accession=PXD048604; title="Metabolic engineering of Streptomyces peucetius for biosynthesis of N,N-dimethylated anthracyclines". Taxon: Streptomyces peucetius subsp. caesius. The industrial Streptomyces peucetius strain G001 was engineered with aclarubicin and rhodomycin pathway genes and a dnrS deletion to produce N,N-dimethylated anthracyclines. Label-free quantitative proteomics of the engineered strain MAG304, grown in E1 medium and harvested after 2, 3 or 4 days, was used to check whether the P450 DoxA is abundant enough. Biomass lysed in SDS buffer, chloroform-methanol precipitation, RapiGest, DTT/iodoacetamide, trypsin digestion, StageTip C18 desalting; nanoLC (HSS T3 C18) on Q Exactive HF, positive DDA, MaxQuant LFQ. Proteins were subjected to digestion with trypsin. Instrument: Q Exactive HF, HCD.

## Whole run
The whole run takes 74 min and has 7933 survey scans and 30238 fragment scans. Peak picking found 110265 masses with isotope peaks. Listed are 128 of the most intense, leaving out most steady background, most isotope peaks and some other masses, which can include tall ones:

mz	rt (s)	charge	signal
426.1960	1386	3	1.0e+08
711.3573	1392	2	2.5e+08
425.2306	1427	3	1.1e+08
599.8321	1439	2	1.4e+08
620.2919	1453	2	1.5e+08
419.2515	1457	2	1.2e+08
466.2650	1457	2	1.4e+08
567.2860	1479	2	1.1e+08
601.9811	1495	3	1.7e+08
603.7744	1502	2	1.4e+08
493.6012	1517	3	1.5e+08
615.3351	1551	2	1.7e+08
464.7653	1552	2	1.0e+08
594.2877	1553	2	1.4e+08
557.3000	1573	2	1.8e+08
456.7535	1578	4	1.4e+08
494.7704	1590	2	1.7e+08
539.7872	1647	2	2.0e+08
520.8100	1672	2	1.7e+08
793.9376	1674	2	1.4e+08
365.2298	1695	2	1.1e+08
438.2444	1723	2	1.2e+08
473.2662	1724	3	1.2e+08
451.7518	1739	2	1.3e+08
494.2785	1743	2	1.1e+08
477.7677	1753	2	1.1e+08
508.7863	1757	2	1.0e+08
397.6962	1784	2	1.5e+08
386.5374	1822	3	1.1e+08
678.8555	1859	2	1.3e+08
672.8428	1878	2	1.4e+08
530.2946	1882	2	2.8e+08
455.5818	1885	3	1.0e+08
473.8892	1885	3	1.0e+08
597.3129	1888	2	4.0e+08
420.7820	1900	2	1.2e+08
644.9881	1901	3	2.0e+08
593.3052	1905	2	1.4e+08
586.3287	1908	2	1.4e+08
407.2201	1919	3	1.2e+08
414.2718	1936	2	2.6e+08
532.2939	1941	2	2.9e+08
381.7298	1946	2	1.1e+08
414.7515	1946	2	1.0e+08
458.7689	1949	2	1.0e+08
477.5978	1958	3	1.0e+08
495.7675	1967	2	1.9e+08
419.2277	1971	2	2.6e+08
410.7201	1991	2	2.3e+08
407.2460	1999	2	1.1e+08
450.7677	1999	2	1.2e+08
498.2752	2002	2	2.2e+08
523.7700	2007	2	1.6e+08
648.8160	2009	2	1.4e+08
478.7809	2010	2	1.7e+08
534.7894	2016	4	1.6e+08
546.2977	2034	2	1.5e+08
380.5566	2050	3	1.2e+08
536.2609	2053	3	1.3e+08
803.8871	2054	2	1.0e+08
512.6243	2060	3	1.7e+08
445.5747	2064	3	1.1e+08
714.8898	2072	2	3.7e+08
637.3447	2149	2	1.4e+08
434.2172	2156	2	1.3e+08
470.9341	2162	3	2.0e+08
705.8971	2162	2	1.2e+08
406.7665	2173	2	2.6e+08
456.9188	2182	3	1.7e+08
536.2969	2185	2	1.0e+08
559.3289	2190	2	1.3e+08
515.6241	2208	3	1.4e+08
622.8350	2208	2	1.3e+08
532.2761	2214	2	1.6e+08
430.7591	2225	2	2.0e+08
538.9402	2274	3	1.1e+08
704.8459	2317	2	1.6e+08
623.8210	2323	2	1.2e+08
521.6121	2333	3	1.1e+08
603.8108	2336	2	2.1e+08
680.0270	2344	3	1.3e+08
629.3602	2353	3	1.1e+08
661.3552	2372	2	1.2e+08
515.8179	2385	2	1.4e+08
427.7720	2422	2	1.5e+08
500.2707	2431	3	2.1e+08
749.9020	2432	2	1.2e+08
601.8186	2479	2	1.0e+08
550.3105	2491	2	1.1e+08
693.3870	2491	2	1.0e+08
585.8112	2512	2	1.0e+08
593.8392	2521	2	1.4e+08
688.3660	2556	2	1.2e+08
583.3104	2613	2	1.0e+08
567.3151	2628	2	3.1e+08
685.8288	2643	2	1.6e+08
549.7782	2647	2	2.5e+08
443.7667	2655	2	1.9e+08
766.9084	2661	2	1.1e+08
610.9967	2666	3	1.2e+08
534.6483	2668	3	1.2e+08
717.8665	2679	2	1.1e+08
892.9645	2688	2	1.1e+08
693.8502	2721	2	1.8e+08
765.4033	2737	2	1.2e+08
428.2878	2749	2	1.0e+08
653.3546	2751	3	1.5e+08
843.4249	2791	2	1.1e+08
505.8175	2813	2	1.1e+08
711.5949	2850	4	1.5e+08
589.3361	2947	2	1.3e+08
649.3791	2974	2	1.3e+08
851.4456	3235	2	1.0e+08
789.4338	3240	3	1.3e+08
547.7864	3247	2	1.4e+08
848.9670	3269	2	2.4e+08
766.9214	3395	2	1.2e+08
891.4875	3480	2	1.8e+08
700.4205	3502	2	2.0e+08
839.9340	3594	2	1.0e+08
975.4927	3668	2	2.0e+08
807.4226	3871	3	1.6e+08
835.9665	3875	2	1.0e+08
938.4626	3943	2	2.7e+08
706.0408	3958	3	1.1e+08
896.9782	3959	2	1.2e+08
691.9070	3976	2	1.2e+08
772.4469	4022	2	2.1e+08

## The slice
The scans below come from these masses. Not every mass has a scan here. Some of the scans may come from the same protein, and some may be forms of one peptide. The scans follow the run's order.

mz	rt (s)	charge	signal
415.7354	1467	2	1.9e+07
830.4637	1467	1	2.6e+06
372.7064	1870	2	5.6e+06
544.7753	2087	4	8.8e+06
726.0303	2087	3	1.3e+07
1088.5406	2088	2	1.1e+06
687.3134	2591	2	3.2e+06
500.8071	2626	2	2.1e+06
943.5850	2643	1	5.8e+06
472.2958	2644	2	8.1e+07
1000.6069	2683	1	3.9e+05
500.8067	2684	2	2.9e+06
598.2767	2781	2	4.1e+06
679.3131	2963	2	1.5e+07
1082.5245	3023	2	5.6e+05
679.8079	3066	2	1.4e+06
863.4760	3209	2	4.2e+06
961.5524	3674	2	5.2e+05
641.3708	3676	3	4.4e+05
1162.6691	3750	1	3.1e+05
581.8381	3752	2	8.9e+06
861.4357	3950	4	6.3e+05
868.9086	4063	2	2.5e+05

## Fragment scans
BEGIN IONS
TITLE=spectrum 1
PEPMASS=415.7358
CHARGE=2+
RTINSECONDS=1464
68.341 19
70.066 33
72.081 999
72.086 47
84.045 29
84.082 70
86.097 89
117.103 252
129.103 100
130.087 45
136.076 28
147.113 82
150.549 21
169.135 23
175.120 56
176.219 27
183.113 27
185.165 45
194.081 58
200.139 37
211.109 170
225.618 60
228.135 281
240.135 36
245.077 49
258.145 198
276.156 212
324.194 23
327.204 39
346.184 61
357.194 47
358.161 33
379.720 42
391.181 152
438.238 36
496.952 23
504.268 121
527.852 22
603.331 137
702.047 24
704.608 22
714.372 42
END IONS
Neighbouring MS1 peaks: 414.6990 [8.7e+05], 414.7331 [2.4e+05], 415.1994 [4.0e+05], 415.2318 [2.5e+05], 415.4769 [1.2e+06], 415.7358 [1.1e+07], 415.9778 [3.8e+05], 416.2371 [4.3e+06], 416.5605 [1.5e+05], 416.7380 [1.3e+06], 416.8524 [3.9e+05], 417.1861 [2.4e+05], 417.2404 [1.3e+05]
Annotated peaks: [(72.081, "immonium V"), (84.045, "immonium E-18"), (84.082, "immonium K-17"), (86.097, "immonium L/I"), (129.103, "y1-18"), (130.087, "y1-17"), (147.113, "y1"), (200.139, "a2"), (211.109, "b2-17"), (228.135, "b2"), (245.077, "internal DE"), (258.145, "y2-18"), (276.156, "y2"), (327.204, "b3"), (357.194, "y6-18^2+"), (358.161, "internal LDE"), (391.181, "y3"), (504.268, "y4"), (603.331, "y5"), (714.372, "y6-17")]
Possible peptides:
- VQVLDEK (very strong)
Protein: Probable cytosol aminopeptidase (pepA, A0ABY6I793)

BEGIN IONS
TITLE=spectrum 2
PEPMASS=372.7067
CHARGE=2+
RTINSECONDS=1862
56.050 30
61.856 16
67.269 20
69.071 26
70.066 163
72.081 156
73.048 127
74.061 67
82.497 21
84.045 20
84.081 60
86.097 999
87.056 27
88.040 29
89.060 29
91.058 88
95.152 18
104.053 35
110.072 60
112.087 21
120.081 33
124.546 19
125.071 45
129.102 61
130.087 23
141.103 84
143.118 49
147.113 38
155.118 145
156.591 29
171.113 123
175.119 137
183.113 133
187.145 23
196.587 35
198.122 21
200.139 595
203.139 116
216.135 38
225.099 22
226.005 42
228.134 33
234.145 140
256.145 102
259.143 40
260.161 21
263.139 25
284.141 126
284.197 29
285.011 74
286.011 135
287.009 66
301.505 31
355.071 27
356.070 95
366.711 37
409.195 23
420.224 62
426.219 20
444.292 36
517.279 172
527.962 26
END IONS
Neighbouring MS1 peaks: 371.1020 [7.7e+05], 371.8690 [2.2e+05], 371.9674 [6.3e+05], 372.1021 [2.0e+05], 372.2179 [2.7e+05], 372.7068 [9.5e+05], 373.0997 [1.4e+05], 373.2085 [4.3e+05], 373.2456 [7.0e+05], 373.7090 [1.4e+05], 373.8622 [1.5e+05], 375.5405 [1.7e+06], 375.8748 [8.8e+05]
Annotated peaks: nothing assigned
Possible peptides: no confident match

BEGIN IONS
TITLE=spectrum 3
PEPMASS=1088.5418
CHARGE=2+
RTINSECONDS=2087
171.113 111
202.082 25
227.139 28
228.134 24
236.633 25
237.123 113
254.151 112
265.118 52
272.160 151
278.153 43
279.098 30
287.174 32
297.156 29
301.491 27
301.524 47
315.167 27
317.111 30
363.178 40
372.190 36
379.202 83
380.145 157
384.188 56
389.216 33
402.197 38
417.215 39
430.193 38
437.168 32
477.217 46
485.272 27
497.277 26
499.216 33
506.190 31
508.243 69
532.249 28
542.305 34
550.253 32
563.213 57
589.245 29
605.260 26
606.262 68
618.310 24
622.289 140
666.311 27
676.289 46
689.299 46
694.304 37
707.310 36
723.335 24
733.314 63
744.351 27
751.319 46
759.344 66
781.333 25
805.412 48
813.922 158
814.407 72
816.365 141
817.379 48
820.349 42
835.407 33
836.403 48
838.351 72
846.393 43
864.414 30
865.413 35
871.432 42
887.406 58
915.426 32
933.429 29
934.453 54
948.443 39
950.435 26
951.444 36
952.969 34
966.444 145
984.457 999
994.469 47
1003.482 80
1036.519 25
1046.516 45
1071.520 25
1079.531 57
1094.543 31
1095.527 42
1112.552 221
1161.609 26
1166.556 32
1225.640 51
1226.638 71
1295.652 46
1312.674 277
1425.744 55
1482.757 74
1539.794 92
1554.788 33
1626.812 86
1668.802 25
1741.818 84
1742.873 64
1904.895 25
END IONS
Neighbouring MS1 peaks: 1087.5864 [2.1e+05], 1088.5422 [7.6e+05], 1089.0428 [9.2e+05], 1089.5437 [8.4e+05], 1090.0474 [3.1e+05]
Annotated peaks: [(171.113, "b2"), (202.082, "internal SGG"), (228.134, "internal GGI"), (237.123, "internal TY-28"), (254.151, "b3-18"), (265.118, "internal TY"), (272.160, "b3"), (278.153, "y2"), (279.098, "internal YD"), (315.167, "internal SGGI"), (317.111, "internal DSGG"), (363.178, "internal PAGH"), (379.202, "y3"), (380.145, "internal TYD"), (417.215, "b4-18"), (477.217, "internal PAGHN"), (508.243, "y4"), (532.249, "b5-18"), (550.253, "b5"), (605.260, "y5-17"), (606.262, "internal PAGHNE"), (622.289, "y5"), (666.311, "a7"), (676.289, "b7-18"), (694.304, "b7"), (723.335, "a8"), (733.314, "b8-18"), (751.319, "b8"), (759.344, "y6"), (805.412, "y16-17^2+"), (813.922, "y16^2+"), (816.365, "y7"), (846.393, "b9-18"), (864.414, "b9"), (871.432, "y17^2+"), (887.406, "y8"), (933.429, "b10-18"), (951.444, "b10"), (952.969, "y18^2+"), (966.444, "y9-18"), (984.457, "y9"), (994.469, "y19-18^2+"), (1003.482, "y19^2+"), (1046.516, "b11-18"), (1079.531, "p-18^2+"), (1094.543, "y10-18"), (1095.527, "y10-17"), (1112.552, "y10"), (1225.640, "y11"), (1226.638, "y11 13C"), (1295.652, "y12-17"), (1312.674, "y12"), (1425.744, "y13"), (1482.757, "y14"), (1539.794, "y15"), (1554.788, "b16"), (1626.812, "y16"), (1904.895, "y18")]
Possible peptides:
- GITYDSGGISLKPAGHNETMK (very strong)
Protein: Probable cytosol aminopeptidase (pepA, A0ABY6I793)

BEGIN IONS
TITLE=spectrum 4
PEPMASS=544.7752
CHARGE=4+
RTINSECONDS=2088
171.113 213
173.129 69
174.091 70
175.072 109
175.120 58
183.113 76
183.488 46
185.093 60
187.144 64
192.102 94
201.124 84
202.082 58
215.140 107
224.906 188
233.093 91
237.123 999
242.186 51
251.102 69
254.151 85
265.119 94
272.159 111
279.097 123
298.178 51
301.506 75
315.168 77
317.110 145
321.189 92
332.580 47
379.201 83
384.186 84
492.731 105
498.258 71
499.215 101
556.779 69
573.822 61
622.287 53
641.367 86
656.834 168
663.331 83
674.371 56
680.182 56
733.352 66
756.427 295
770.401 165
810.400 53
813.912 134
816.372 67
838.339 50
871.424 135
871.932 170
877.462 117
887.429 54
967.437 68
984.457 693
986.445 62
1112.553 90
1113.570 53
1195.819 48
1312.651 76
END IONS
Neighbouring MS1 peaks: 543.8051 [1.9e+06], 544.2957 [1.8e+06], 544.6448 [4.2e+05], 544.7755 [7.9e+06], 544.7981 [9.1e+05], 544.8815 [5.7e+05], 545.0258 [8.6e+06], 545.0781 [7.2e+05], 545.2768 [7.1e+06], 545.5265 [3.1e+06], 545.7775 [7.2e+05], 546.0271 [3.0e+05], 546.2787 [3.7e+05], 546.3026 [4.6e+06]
Same neutral mass as scan 3, at another charge and at about the same time. Shared peaks include scan 3's b3, y3, y5, y7, y9, y10, y16^2+ and y17^2+.
Annotated peaks: [(171.113, "b2"), (202.082, "internal SGG"), (254.151, "b3-18"), (272.159, "b3"), (315.168, "internal SGGI"), (317.110, "internal DSGG"), (379.201, "y3"), (492.731, "y9^2+"), (556.779, "y10^2+"), (622.287, "y5"), (656.834, "y12^2+"), (770.401, "y15^2+"), (813.912, "y16^2+"), (816.372, "y7"), (871.424, "y17^2+"), (871.932, "y17^2+ 13C"), (967.437, "y9-17"), (984.457, "y9"), (1112.553, "y10")]
Possible peptides:
- GITYDSGGISLKPAGHNETMK (very strong)
Protein: Probable cytosol aminopeptidase (pepA, A0ABY6I793)

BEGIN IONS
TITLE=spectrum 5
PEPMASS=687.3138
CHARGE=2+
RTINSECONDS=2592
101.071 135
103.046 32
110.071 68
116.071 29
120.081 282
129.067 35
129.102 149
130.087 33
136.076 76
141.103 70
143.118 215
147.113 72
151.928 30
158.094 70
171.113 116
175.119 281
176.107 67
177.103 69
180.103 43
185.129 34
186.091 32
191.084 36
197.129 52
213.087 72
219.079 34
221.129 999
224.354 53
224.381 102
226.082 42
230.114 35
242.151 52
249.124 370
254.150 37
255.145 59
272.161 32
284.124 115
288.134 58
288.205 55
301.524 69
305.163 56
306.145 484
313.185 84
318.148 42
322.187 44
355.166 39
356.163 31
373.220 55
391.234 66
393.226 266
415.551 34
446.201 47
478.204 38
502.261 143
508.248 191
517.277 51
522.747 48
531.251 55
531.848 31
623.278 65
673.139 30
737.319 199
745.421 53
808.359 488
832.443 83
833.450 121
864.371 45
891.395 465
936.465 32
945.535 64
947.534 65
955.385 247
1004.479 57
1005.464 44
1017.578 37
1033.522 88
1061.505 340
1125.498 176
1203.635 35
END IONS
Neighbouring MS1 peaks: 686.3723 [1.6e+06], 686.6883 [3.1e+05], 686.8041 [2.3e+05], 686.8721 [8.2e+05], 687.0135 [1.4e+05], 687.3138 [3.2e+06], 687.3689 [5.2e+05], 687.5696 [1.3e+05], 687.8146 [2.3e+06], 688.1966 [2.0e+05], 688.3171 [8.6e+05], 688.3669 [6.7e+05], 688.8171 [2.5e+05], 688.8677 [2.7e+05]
Annotated peaks: [(120.081, "immonium F"), (143.118, "internal GI-28"), (158.094, "y1-17"), (171.113, "internal GI"), (175.119, "y1"), (191.084, "internal M[Oxidation]A-28"), (219.079, "internal M[Oxidation]A"), (221.129, "a2"), (249.124, "b2"), (288.134, "b3-18"), (305.163, "y2-17"), (306.145, "b3"), (318.148, "internal GIM[Oxidation]"), (322.187, "y2"), (393.226, "y3"), (446.201, "y8-64^2+"), (478.204, "y8^2+"), (508.248, "y4"), (623.278, "y5"), (737.319, "y6"), (808.359, "y7"), (891.395, "y8-64"), (955.385, "y8"), (1004.479, "y9-64"), (1061.505, "y10-64"), (1125.498, "y10")]
Possible peptides:
- TFGIM[Oxidation]ANDDAFR (very strong)
Protein: Probable cytosol aminopeptidase (pepA, A0ABY6I793)

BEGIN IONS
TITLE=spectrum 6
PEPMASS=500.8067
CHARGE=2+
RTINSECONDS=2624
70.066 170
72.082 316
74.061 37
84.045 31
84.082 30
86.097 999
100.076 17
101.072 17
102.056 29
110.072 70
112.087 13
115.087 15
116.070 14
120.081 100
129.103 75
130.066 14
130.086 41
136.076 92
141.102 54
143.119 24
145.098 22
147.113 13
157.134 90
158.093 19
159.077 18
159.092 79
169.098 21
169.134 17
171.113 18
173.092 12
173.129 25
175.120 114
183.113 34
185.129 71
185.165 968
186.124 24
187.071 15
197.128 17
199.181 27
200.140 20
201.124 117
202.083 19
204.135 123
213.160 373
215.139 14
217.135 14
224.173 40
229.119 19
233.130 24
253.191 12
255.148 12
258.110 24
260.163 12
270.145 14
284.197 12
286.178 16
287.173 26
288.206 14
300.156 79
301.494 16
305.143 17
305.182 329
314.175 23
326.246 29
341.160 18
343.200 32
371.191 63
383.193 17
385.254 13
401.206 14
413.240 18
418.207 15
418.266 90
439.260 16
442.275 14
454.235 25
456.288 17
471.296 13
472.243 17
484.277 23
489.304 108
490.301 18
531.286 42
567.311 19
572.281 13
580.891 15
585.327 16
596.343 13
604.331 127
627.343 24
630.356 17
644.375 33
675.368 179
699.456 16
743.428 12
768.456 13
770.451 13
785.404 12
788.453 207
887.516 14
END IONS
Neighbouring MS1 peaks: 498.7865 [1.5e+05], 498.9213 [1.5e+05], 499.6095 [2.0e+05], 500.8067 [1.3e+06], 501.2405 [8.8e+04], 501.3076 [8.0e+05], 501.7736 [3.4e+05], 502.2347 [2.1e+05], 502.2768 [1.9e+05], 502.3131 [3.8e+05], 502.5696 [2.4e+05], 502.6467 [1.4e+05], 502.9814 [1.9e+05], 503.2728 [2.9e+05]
Annotated peaks: nothing assigned
Possible peptides: not identified

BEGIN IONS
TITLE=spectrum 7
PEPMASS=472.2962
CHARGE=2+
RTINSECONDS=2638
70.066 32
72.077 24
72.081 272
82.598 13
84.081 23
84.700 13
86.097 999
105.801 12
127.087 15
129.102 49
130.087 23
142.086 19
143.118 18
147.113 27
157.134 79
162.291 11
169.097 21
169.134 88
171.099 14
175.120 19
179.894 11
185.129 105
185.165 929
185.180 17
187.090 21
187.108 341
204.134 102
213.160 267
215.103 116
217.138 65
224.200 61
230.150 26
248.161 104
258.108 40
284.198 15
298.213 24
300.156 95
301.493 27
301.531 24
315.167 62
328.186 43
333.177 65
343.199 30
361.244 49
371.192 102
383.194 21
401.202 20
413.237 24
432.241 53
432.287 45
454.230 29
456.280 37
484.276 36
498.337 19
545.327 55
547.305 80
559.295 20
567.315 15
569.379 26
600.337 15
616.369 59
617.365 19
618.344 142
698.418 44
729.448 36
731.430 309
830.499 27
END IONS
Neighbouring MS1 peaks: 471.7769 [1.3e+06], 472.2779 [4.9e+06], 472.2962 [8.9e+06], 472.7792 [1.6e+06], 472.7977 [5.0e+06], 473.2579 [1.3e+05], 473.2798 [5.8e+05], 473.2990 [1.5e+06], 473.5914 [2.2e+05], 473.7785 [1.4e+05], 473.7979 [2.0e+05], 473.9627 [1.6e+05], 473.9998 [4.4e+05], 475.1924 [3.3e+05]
Annotated peaks: [(72.081, "immonium V"), (84.081, "immonium K-17"), (86.097, "immonium L/I"), (129.102, "y1-18"), (130.087, "y1-17"), (147.113, "y1"), (157.134, "internal LA-28"), (185.129, "internal LA"), (185.165, "a2"), (213.160, "b2"), (230.150, "y2-18"), (248.161, "y2"), (258.108, "internal ADA"), (284.198, "internal VLA"), (300.156, "internal LAD"), (361.244, "y3"), (371.192, "internal LADA"), (401.202, "internal DALT"), (432.287, "y4"), (547.305, "y5"), (600.337, "y6-18"), (618.344, "y6"), (731.430, "y7"), (830.499, "y8")]
Possible peptides:
- LVLADALTK (very strong)
Protein: Probable cytosol aminopeptidase (pepA, A0ABY6I793)

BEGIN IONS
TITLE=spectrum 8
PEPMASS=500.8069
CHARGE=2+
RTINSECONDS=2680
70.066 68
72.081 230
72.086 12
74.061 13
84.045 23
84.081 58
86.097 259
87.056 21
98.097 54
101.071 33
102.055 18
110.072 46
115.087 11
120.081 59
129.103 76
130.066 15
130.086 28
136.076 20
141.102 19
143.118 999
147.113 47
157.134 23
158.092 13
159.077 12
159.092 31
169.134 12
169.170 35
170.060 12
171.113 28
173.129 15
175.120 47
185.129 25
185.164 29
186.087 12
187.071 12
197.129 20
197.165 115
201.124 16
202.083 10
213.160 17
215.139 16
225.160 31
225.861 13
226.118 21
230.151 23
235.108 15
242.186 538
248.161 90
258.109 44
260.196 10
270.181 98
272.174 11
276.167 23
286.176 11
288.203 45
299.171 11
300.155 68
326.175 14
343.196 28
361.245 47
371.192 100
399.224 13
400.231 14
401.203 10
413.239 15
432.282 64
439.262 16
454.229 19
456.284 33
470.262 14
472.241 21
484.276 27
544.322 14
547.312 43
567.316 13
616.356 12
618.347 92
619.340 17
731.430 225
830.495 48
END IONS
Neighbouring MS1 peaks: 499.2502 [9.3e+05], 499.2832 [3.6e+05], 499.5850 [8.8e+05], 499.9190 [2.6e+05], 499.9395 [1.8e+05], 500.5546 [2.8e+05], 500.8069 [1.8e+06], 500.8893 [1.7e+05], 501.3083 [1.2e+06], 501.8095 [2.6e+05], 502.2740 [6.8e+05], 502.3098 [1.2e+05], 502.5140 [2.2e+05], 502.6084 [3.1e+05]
Compared with scan 7, the neutral mass is about 57.02 Da heavier. Shared peaks include that scan's y1, y2, y3, y4, y5, y6, y7 and y8. Shifted by that mass: scan 7's b2 to 270.181.
Annotated peaks: [(72.081, "immonium V"), (74.061, "immonium T"), (84.081, "immonium K-17"), (86.097, "immonium L/I"), (129.103, "y1-18"), (130.086, "y1-17"), (143.118, "a1"), (147.113, "y1"), (157.134, "internal LA-28"), (159.077, "internal AD-28"), (171.113, "b1"), (185.129, "internal LA"), (185.164, "internal VL-28"), (187.071, "internal AD"), (197.129, "internal LT-18"), (213.160, "internal VL"), (215.139, "internal LT"), (230.151, "y2-18"), (242.186, "a2"), (248.161, "y2"), (258.109, "internal ADA"), (270.181, "b2"), (286.176, "internal ALT"), (300.155, "internal LAD"), (361.245, "y3"), (371.192, "internal LADA"), (399.224, "internal VLAD"), (401.203, "internal DALT"), (432.282, "y4"), (547.312, "y5"), (618.347, "y6"), (731.430, "y7"), (830.495, "y8")]
Possible peptides:
- [Carbamidomethyl]-LVLADALTK (strong)
Protein: Probable cytosol aminopeptidase (pepA, A0ABY6I793)

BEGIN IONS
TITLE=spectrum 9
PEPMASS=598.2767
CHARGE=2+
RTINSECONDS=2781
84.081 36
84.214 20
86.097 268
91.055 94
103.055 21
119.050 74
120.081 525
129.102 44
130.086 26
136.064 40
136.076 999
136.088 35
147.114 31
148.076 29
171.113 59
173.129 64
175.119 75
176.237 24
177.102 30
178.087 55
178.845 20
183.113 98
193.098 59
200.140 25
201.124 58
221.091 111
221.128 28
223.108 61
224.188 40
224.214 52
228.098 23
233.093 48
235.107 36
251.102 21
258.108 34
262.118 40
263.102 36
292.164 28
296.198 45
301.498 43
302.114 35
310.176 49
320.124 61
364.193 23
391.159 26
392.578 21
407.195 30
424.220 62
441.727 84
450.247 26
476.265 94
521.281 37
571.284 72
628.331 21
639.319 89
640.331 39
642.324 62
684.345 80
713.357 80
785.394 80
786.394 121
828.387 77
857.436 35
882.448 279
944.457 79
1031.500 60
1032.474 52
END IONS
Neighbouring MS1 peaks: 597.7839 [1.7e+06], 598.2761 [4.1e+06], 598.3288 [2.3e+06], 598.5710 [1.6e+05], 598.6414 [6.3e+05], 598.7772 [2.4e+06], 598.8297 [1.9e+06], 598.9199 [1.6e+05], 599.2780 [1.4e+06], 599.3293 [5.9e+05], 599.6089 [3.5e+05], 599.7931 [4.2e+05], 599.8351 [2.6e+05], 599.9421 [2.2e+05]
Annotated peaks: [(84.081, "immonium K-17"), (120.081, "immonium F"), (129.102, "y1-18"), (130.086, "y1-17"), (136.076, "immonium Y"), (147.114, "y1"), (193.098, "a2"), (221.091, "b2"), (235.107, "internal FD-28"), (258.108, "internal DAA"), (262.118, "internal FN"), (263.102, "internal FD"), (292.164, "y2-18"), (310.176, "y2"), (320.124, "internal GFD"), (391.159, "internal GFDA"), (407.195, "y3-17"), (424.220, "y3"), (571.284, "y4"), (642.324, "y5"), (713.357, "y6"), (828.387, "y7"), (1032.474, "y9")]
Possible peptides:
- YGFDAAFNYK (very strong)
Protein: NADP-dependent oxidoreductase (OGH68_10940, A0ABY6I5E0)

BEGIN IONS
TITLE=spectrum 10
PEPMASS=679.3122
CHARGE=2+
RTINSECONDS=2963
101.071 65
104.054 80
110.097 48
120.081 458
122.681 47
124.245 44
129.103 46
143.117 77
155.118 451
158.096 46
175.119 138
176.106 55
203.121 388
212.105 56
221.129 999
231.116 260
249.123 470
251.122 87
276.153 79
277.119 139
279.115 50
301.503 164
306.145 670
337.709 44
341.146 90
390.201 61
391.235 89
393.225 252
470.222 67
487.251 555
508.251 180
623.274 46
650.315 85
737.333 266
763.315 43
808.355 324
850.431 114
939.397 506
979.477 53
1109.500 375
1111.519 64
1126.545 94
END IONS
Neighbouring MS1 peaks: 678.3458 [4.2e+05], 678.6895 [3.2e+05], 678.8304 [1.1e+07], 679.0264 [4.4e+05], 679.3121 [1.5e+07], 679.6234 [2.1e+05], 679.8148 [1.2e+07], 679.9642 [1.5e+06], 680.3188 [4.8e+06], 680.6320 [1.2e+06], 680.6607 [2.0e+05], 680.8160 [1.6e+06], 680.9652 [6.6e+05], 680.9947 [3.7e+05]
Compared with scan 5, the neutral mass is about 16.00 Da lighter. Shared peaks include scan 5's b2, b3, y1, y3, y4, y5 and y7. Shifted by that mass: that scan's y8 to 939.397, y10 to 1109.500.
Annotated peaks: [(104.054, "immonium M"), (120.081, "immonium F"), (175.119, "y1"), (221.129, "a2"), (231.116, "b2-18"), (249.123, "b2"), (306.145, "b3"), (393.225, "y3"), (508.251, "y4"), (623.274, "y5"), (808.355, "y7"), (939.397, "y8"), (1109.500, "y10")]
Possible peptides:
- TFGIMANDDAFR (strong)
Protein: Probable cytosol aminopeptidase (pepA, A0ABY6I793)
Likely co-fragmented peptide: VMFELSYPNEK/2 at m/z 678.83, with y2 276.153, y3 390.201, y4 487.251, y5 650.315, y7 850.431, y8 979.477, y9 1126.545

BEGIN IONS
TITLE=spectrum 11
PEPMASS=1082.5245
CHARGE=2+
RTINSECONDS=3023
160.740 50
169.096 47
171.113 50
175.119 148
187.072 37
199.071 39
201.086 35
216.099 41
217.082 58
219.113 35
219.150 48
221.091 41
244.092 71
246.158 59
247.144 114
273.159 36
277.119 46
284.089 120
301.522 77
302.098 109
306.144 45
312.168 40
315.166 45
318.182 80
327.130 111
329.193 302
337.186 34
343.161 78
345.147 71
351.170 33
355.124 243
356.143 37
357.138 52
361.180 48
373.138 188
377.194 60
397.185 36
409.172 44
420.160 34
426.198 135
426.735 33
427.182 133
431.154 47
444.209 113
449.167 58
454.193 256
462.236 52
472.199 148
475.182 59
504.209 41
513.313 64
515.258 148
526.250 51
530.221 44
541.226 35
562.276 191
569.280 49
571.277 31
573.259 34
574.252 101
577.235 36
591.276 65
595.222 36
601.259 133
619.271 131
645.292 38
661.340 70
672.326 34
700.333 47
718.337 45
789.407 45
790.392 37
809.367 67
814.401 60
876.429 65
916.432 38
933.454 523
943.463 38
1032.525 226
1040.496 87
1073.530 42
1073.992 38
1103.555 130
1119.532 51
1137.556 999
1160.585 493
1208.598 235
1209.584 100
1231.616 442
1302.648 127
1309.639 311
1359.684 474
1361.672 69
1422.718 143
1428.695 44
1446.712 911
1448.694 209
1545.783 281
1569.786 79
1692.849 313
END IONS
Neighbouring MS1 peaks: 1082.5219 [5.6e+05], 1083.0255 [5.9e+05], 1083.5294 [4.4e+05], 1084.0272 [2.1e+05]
Annotated peaks: [(171.113, "internal AV"), (175.119, "y1"), (187.072, "b2"), (216.099, "internal SQ"), (219.150, "internal VF-28"), (244.092, "internal GDA"), (246.158, "y2"), (247.144, "internal VF"), (284.089, "b3-18"), (302.098, "b3"), (315.166, "internal SQV"), (318.182, "internal AVF"), (343.161, "internal GDAV"), (355.124, "b4-18"), (373.138, "b4"), (377.194, "y3"), (444.209, "a5"), (454.193, "b5-18"), (472.199, "b5"), (562.276, "y5"), (591.276, "a6"), (601.259, "b6-18"), (619.271, "b6"), (661.340, "y6"), (700.333, "b7-18"), (718.337, "b7"), (789.407, "y7"), (876.429, "y8"), (916.432, "y9-17"), (933.454, "y9"), (1032.525, "y10"), (1073.530, "p-18^2+"), (1073.992, "p-17^2+"), (1103.555, "y11"), (1160.585, "y12"), (1231.616, "b14"), (1302.648, "y14"), (1359.684, "y15"), (1428.695, "y16-18"), (1446.712, "y16"), (1545.783, "y17"), (1692.849, "y18")]
Possible peptides:
- EGDAVFVSGAAGAVGSQVGQMAR (very strong)
Protein: NADP-dependent oxidoreductase (OGH68_10940, A0ABY6I5E0)

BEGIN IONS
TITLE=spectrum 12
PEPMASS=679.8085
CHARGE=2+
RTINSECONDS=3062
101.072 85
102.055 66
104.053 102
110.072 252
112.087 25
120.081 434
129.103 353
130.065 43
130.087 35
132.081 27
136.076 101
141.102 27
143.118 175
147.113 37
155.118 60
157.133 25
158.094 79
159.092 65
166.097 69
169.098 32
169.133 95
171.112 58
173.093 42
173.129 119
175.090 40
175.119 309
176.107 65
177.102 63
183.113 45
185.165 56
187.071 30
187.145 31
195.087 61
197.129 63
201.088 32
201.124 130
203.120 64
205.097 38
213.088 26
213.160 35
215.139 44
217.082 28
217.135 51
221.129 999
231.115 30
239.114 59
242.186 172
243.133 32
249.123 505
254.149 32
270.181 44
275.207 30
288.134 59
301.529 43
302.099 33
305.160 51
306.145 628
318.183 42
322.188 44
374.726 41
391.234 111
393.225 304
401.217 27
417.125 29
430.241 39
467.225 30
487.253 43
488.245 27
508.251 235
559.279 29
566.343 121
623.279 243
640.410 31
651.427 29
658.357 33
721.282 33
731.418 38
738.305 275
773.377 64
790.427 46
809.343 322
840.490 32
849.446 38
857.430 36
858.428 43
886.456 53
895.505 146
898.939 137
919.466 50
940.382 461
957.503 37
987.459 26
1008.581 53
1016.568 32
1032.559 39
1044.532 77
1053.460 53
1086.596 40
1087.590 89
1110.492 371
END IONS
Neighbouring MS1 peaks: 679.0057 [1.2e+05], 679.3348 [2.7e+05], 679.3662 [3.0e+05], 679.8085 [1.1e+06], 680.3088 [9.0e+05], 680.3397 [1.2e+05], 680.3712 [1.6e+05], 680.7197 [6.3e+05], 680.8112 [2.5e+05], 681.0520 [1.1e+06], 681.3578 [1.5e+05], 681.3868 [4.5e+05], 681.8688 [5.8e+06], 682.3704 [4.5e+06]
Against scan 10, the neutral mass is about 0.99 Da heavier. The peaks in common include scan 10's b2, b3, y1, y3, y4 and y5. Moved by the same mass: that scan's y7 to 809.343, y8 to 940.382, y10 to 1110.492.
Annotated peaks: [(104.053, "immonium M"), (112.087, "immonium R-17"), (120.081, "immonium F"), (143.118, "internal GI-28"), (158.094, "y1-17"), (171.112, "internal GI"), (175.119, "y1"), (177.102, "internal FG-28"), (187.071, "internal AN[Deamidated]"), (205.097, "internal FG"), (221.129, "a2"), (231.115, "b2-18"), (249.123, "b2"), (288.134, "b3-18"), (302.099, "internal AN[Deamidated]D"), (305.160, "y2-17"), (306.145, "b3"), (318.183, "internal FGI"), (322.188, "y2"), (393.225, "y3"), (401.217, "b4-18"), (417.125, "internal AN[Deamidated]DD"), (508.251, "y4"), (623.279, "y5"), (721.282, "y6-17"), (738.305, "y6"), (809.343, "y7"), (940.382, "y8"), (1053.460, "y9"), (1110.492, "y10")]
Possible peptides:
- TFGIMAN[Deamidated]DDAFR (very strong)
Protein: Probable cytosol aminopeptidase (pepA, A0ABY6I793)

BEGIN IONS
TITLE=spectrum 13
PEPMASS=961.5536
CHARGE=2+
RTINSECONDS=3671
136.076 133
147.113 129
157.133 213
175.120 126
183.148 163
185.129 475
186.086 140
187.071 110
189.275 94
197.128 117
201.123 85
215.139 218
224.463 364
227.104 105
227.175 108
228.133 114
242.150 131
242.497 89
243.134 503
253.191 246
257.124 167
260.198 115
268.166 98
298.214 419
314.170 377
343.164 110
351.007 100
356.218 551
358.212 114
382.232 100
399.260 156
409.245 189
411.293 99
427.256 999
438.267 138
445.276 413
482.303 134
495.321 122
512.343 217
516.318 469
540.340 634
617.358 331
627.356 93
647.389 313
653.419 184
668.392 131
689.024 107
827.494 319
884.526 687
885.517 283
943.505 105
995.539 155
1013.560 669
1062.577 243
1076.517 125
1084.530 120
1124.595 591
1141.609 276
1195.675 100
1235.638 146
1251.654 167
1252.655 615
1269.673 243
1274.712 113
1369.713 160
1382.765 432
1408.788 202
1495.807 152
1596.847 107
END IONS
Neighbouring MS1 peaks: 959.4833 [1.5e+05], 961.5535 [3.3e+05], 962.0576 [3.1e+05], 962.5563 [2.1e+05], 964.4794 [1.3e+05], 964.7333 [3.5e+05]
Annotated peaks: [(147.113, "y1"), (157.133, "a2"), (185.129, "b2"), (186.086, "internal GQ"), (187.071, "internal EG"), (197.128, "internal LT-18"), (215.139, "internal LT"), (227.175, "internal LL"), (242.150, "internal LQ"), (243.134, "internal LE"), (257.124, "internal QQ"), (260.198, "y2"), (268.166, "internal GPL"), (298.214, "b3"), (314.170, "internal ALE"), (356.218, "internal LEL"), (399.260, "a4"), (409.245, "b4-18"), (427.256, "b4"), (445.276, "y4"), (512.343, "a5"), (516.318, "y5"), (540.340, "b5"), (617.358, "y6"), (653.419, "b6"), (827.494, "y8"), (884.526, "y9"), (995.539, "y10-18"), (1013.560, "y10"), (1124.595, "y11-17"), (1141.609, "y11"), (1251.654, "y12-18"), (1252.655, "y12-17"), (1269.673, "y12"), (1382.765, "y13")]
Possible peptides:
- LALELLQQEGPLTAGQLK (very strong)

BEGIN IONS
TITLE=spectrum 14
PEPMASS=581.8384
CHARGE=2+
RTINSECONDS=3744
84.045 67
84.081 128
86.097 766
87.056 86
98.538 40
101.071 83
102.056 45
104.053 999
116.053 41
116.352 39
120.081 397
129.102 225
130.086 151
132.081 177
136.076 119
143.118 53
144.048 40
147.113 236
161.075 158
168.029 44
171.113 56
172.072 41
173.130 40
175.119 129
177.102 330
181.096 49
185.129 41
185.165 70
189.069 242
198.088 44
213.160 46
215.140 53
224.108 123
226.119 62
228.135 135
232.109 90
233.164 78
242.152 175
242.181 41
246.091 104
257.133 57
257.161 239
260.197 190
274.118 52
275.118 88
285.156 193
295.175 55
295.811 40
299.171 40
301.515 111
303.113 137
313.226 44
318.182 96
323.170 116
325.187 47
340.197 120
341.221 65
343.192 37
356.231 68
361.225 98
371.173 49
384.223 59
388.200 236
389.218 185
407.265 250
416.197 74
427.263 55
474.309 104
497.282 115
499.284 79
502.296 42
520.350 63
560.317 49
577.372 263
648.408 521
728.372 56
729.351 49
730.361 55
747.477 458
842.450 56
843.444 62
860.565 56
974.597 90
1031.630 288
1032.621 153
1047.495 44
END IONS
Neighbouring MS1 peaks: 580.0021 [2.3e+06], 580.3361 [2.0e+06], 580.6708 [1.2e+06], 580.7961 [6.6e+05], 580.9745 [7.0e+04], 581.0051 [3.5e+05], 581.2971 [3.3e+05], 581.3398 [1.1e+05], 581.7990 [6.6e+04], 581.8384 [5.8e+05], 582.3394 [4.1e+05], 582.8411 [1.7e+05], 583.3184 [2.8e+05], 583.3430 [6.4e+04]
Annotated peaks: [(84.081, "immonium K-17"), (86.097, "immonium L/I"), (104.053, "immonium M"), (120.081, "immonium F"), (129.102, "y1-18"), (130.086, "y1-17"), (143.118, "internal GL-28"), (147.113, "y1"), (161.075, "a2"), (171.113, "internal GL"), (172.072, "internal GGG"), (185.165, "internal LV-28"), (189.069, "b2"), (213.160, "internal LV"), (228.135, "internal GGL"), (242.152, "internal AGL"), (246.091, "b3"), (260.197, "y2"), (275.118, "a4"), (285.156, "internal GGGL"), (303.113, "b4"), (318.182, "internal GLF"), (341.221, "internal GLVA"), (388.200, "a5"), (389.218, "internal AGLF"), (407.265, "y3"), (416.197, "b5"), (520.350, "y4"), (577.372, "y5"), (648.408, "y6"), (747.477, "y7"), (860.565, "y8"), (974.597, "y10"), (1031.630, "y11")]
Possible peptides:
- MGGGLVAGLFLK (very strong)
Protein: Probable cytosol aminopeptidase (pepA, A0ABY6I793)

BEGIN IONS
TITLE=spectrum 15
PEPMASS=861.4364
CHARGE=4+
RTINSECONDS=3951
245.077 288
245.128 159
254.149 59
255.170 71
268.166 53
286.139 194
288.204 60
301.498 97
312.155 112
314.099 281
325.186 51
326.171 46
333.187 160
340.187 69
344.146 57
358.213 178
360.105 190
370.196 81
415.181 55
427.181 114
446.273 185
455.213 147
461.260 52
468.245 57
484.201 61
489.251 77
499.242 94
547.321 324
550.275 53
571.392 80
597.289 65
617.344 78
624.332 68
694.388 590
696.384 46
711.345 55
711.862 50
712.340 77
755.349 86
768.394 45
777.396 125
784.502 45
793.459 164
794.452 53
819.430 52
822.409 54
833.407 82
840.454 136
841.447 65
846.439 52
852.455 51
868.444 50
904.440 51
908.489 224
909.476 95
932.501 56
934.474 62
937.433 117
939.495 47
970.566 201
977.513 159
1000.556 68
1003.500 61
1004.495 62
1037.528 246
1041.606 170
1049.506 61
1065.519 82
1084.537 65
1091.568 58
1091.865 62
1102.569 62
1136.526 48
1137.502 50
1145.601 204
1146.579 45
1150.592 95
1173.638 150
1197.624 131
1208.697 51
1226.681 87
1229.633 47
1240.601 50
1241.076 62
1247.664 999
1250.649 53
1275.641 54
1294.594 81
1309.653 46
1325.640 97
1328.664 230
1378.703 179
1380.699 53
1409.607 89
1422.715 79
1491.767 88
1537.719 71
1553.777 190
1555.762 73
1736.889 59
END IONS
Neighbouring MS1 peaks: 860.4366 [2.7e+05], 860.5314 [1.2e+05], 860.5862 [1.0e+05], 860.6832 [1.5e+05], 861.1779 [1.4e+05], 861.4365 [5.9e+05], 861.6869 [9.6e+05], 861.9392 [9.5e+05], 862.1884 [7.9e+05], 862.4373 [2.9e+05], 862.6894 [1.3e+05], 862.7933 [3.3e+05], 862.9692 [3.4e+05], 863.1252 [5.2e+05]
Annotated peaks: [(286.139, "b3"), (326.171, "internal N[Deamidated]IP"), (333.187, "y3"), (340.187, "internal PIE"), (344.146, "internal VDE"), (358.213, "internal PFL"), (360.105, "internal DEN[Deamidated]"), (415.181, "b4"), (446.273, "y4"), (455.213, "internal EN[Deamidated]IP"), (489.251, "internal PFLM"), (547.321, "y5"), (624.332, "y11^2+"), (694.388, "y6"), (793.459, "y7"), (868.444, "y15^2+"), (908.489, "y8"), (932.501, "y16^2+"), (1037.528, "y9"), (1150.592, "y10"), (1229.633, "y11-18"), (1247.664, "y11"), (1325.640, "b23^2+"), (1378.703, "y12"), (1491.767, "y13"), (1555.762, "b27^2+")]
Possible peptides:
- AVDEN[Deamidated]IPQPERDVDKPFLMPIEDVFTITGR (moderate)
- AVDENIPQPER[Deamidated]DVDKPFLMPIEDVFTITGR (very weak)
- AVDENIPQ[Deamidated]PERDVDKPFLMPIEDVFTITGR (very weak)
Positional isomers that this scan does not fully resolve.

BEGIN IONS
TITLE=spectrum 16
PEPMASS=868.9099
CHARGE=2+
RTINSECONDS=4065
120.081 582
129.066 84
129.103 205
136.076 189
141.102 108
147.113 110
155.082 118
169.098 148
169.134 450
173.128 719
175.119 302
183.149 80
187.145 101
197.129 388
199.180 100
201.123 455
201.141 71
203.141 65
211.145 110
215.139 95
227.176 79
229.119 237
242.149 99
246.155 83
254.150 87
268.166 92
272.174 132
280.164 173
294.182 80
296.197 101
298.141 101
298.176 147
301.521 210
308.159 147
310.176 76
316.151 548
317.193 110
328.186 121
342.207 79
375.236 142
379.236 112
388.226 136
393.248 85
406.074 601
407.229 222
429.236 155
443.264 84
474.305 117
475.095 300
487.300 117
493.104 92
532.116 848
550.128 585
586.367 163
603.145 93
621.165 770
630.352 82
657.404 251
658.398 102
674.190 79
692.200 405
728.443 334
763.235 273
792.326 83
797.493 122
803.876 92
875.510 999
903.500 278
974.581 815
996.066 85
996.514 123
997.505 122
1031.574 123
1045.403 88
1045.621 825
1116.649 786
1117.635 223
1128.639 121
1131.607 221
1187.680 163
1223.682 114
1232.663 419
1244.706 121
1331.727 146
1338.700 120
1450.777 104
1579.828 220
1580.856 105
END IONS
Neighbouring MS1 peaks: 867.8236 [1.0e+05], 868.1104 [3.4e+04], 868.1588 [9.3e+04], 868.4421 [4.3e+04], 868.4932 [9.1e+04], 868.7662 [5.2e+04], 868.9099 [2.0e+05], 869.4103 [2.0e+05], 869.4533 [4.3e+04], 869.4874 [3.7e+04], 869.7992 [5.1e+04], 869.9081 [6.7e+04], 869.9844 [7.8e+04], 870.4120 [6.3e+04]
Annotated peaks: [(120.081, "immonium F"), (129.066, "internal GA"), (175.119, "y1"), (242.149, "internal AAV"), (246.155, "y2"), (317.193, "y3"), (388.226, "y4"), (406.074, "b3"), (475.095, "b4-18"), (487.300, "y5"), (493.104, "b4"), (532.116, "b5-18"), (550.128, "b5"), (586.367, "y6"), (603.145, "b6-18"), (621.165, "b6"), (657.404, "y7"), (674.190, "b7-18"), (692.200, "b7"), (728.443, "y8"), (763.235, "b8"), (875.510, "y9"), (974.581, "y10"), (1045.621, "y11"), (1116.649, "y12"), (1187.680, "y13"), (1244.706, "y14"), (1331.727, "y15")]
Possible peptides:
- C[Pyro-carbamidomethyl]DM[Oxidation]SGAAAVFAAVVAAAR (moderate)
Protein: Probable cytosol aminopeptidase (pepA, A0ABY6I793), if the peptide is right

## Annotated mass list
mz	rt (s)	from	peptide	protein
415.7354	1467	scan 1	VQVLDEK	pepA
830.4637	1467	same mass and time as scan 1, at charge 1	VQVLDEK	pepA
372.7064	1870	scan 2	no label	-
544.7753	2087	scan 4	GITYDSGGISLKPAGHNETMK	pepA
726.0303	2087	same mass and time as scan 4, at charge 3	GITYDSGGISLKPAGHNETMK	pepA
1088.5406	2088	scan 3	GITYDSGGISLKPAGHNETMK	pepA
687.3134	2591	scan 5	TFGIM[Oxidation]ANDDAFR	pepA
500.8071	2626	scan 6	no label	-
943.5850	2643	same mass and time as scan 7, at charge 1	LVLADALTK	pepA
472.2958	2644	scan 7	LVLADALTK	pepA
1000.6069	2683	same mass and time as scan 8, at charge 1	[Carbamidomethyl]-LVLADALTK	pepA
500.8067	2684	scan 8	[Carbamidomethyl]-LVLADALTK	pepA
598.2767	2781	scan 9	YGFDAAFNYK	NADP-dependent oxidoreductase (A0ABY6I5E0)
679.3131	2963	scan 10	TFGIMANDDAFR	pepA
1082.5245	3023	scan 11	EGDAVFVSGAAGAVGSQVGQMAR	NADP-dependent oxidoreductase (A0ABY6I5E0)
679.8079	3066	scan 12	TFGIMAN[Deamidated]DDAFR	pepA
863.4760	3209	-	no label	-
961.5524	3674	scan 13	LALELLQQEGPLTAGQLK	-
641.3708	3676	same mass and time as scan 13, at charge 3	LALELLQQEGPLTAGQLK	-
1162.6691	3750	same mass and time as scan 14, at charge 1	MGGGLVAGLFLK	pepA
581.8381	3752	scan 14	MGGGLVAGLFLK	pepA
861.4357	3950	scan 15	AVDEN[Deamidated]IPQPERDVDKPFLMPIEDVFTITGR (site uncertain)	-
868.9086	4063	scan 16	C[Pyro-carbamidomethyl]DM[Oxidation]SGAAAVFAAVVAAAR (uncertain)	pepA, if the peptide is right

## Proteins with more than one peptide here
- Scans 1, 3, 4, 5, 7, 8, 10, 12 and 14: 5 peptides of Probable cytosol aminopeptidase (pepA, A0ABY6I793). These scans cover residues 217-223, 266-286, 352-360, 387-398 and 439-450 of its 503 residues. Scan 16 may belong here too.
- Scans 9 and 11: 2 peptides of NADP-dependent oxidoreductase (OGH68_10940, A0ABY6I5E0). These scans cover residues 149-171 and 195-204 of its 338 residues.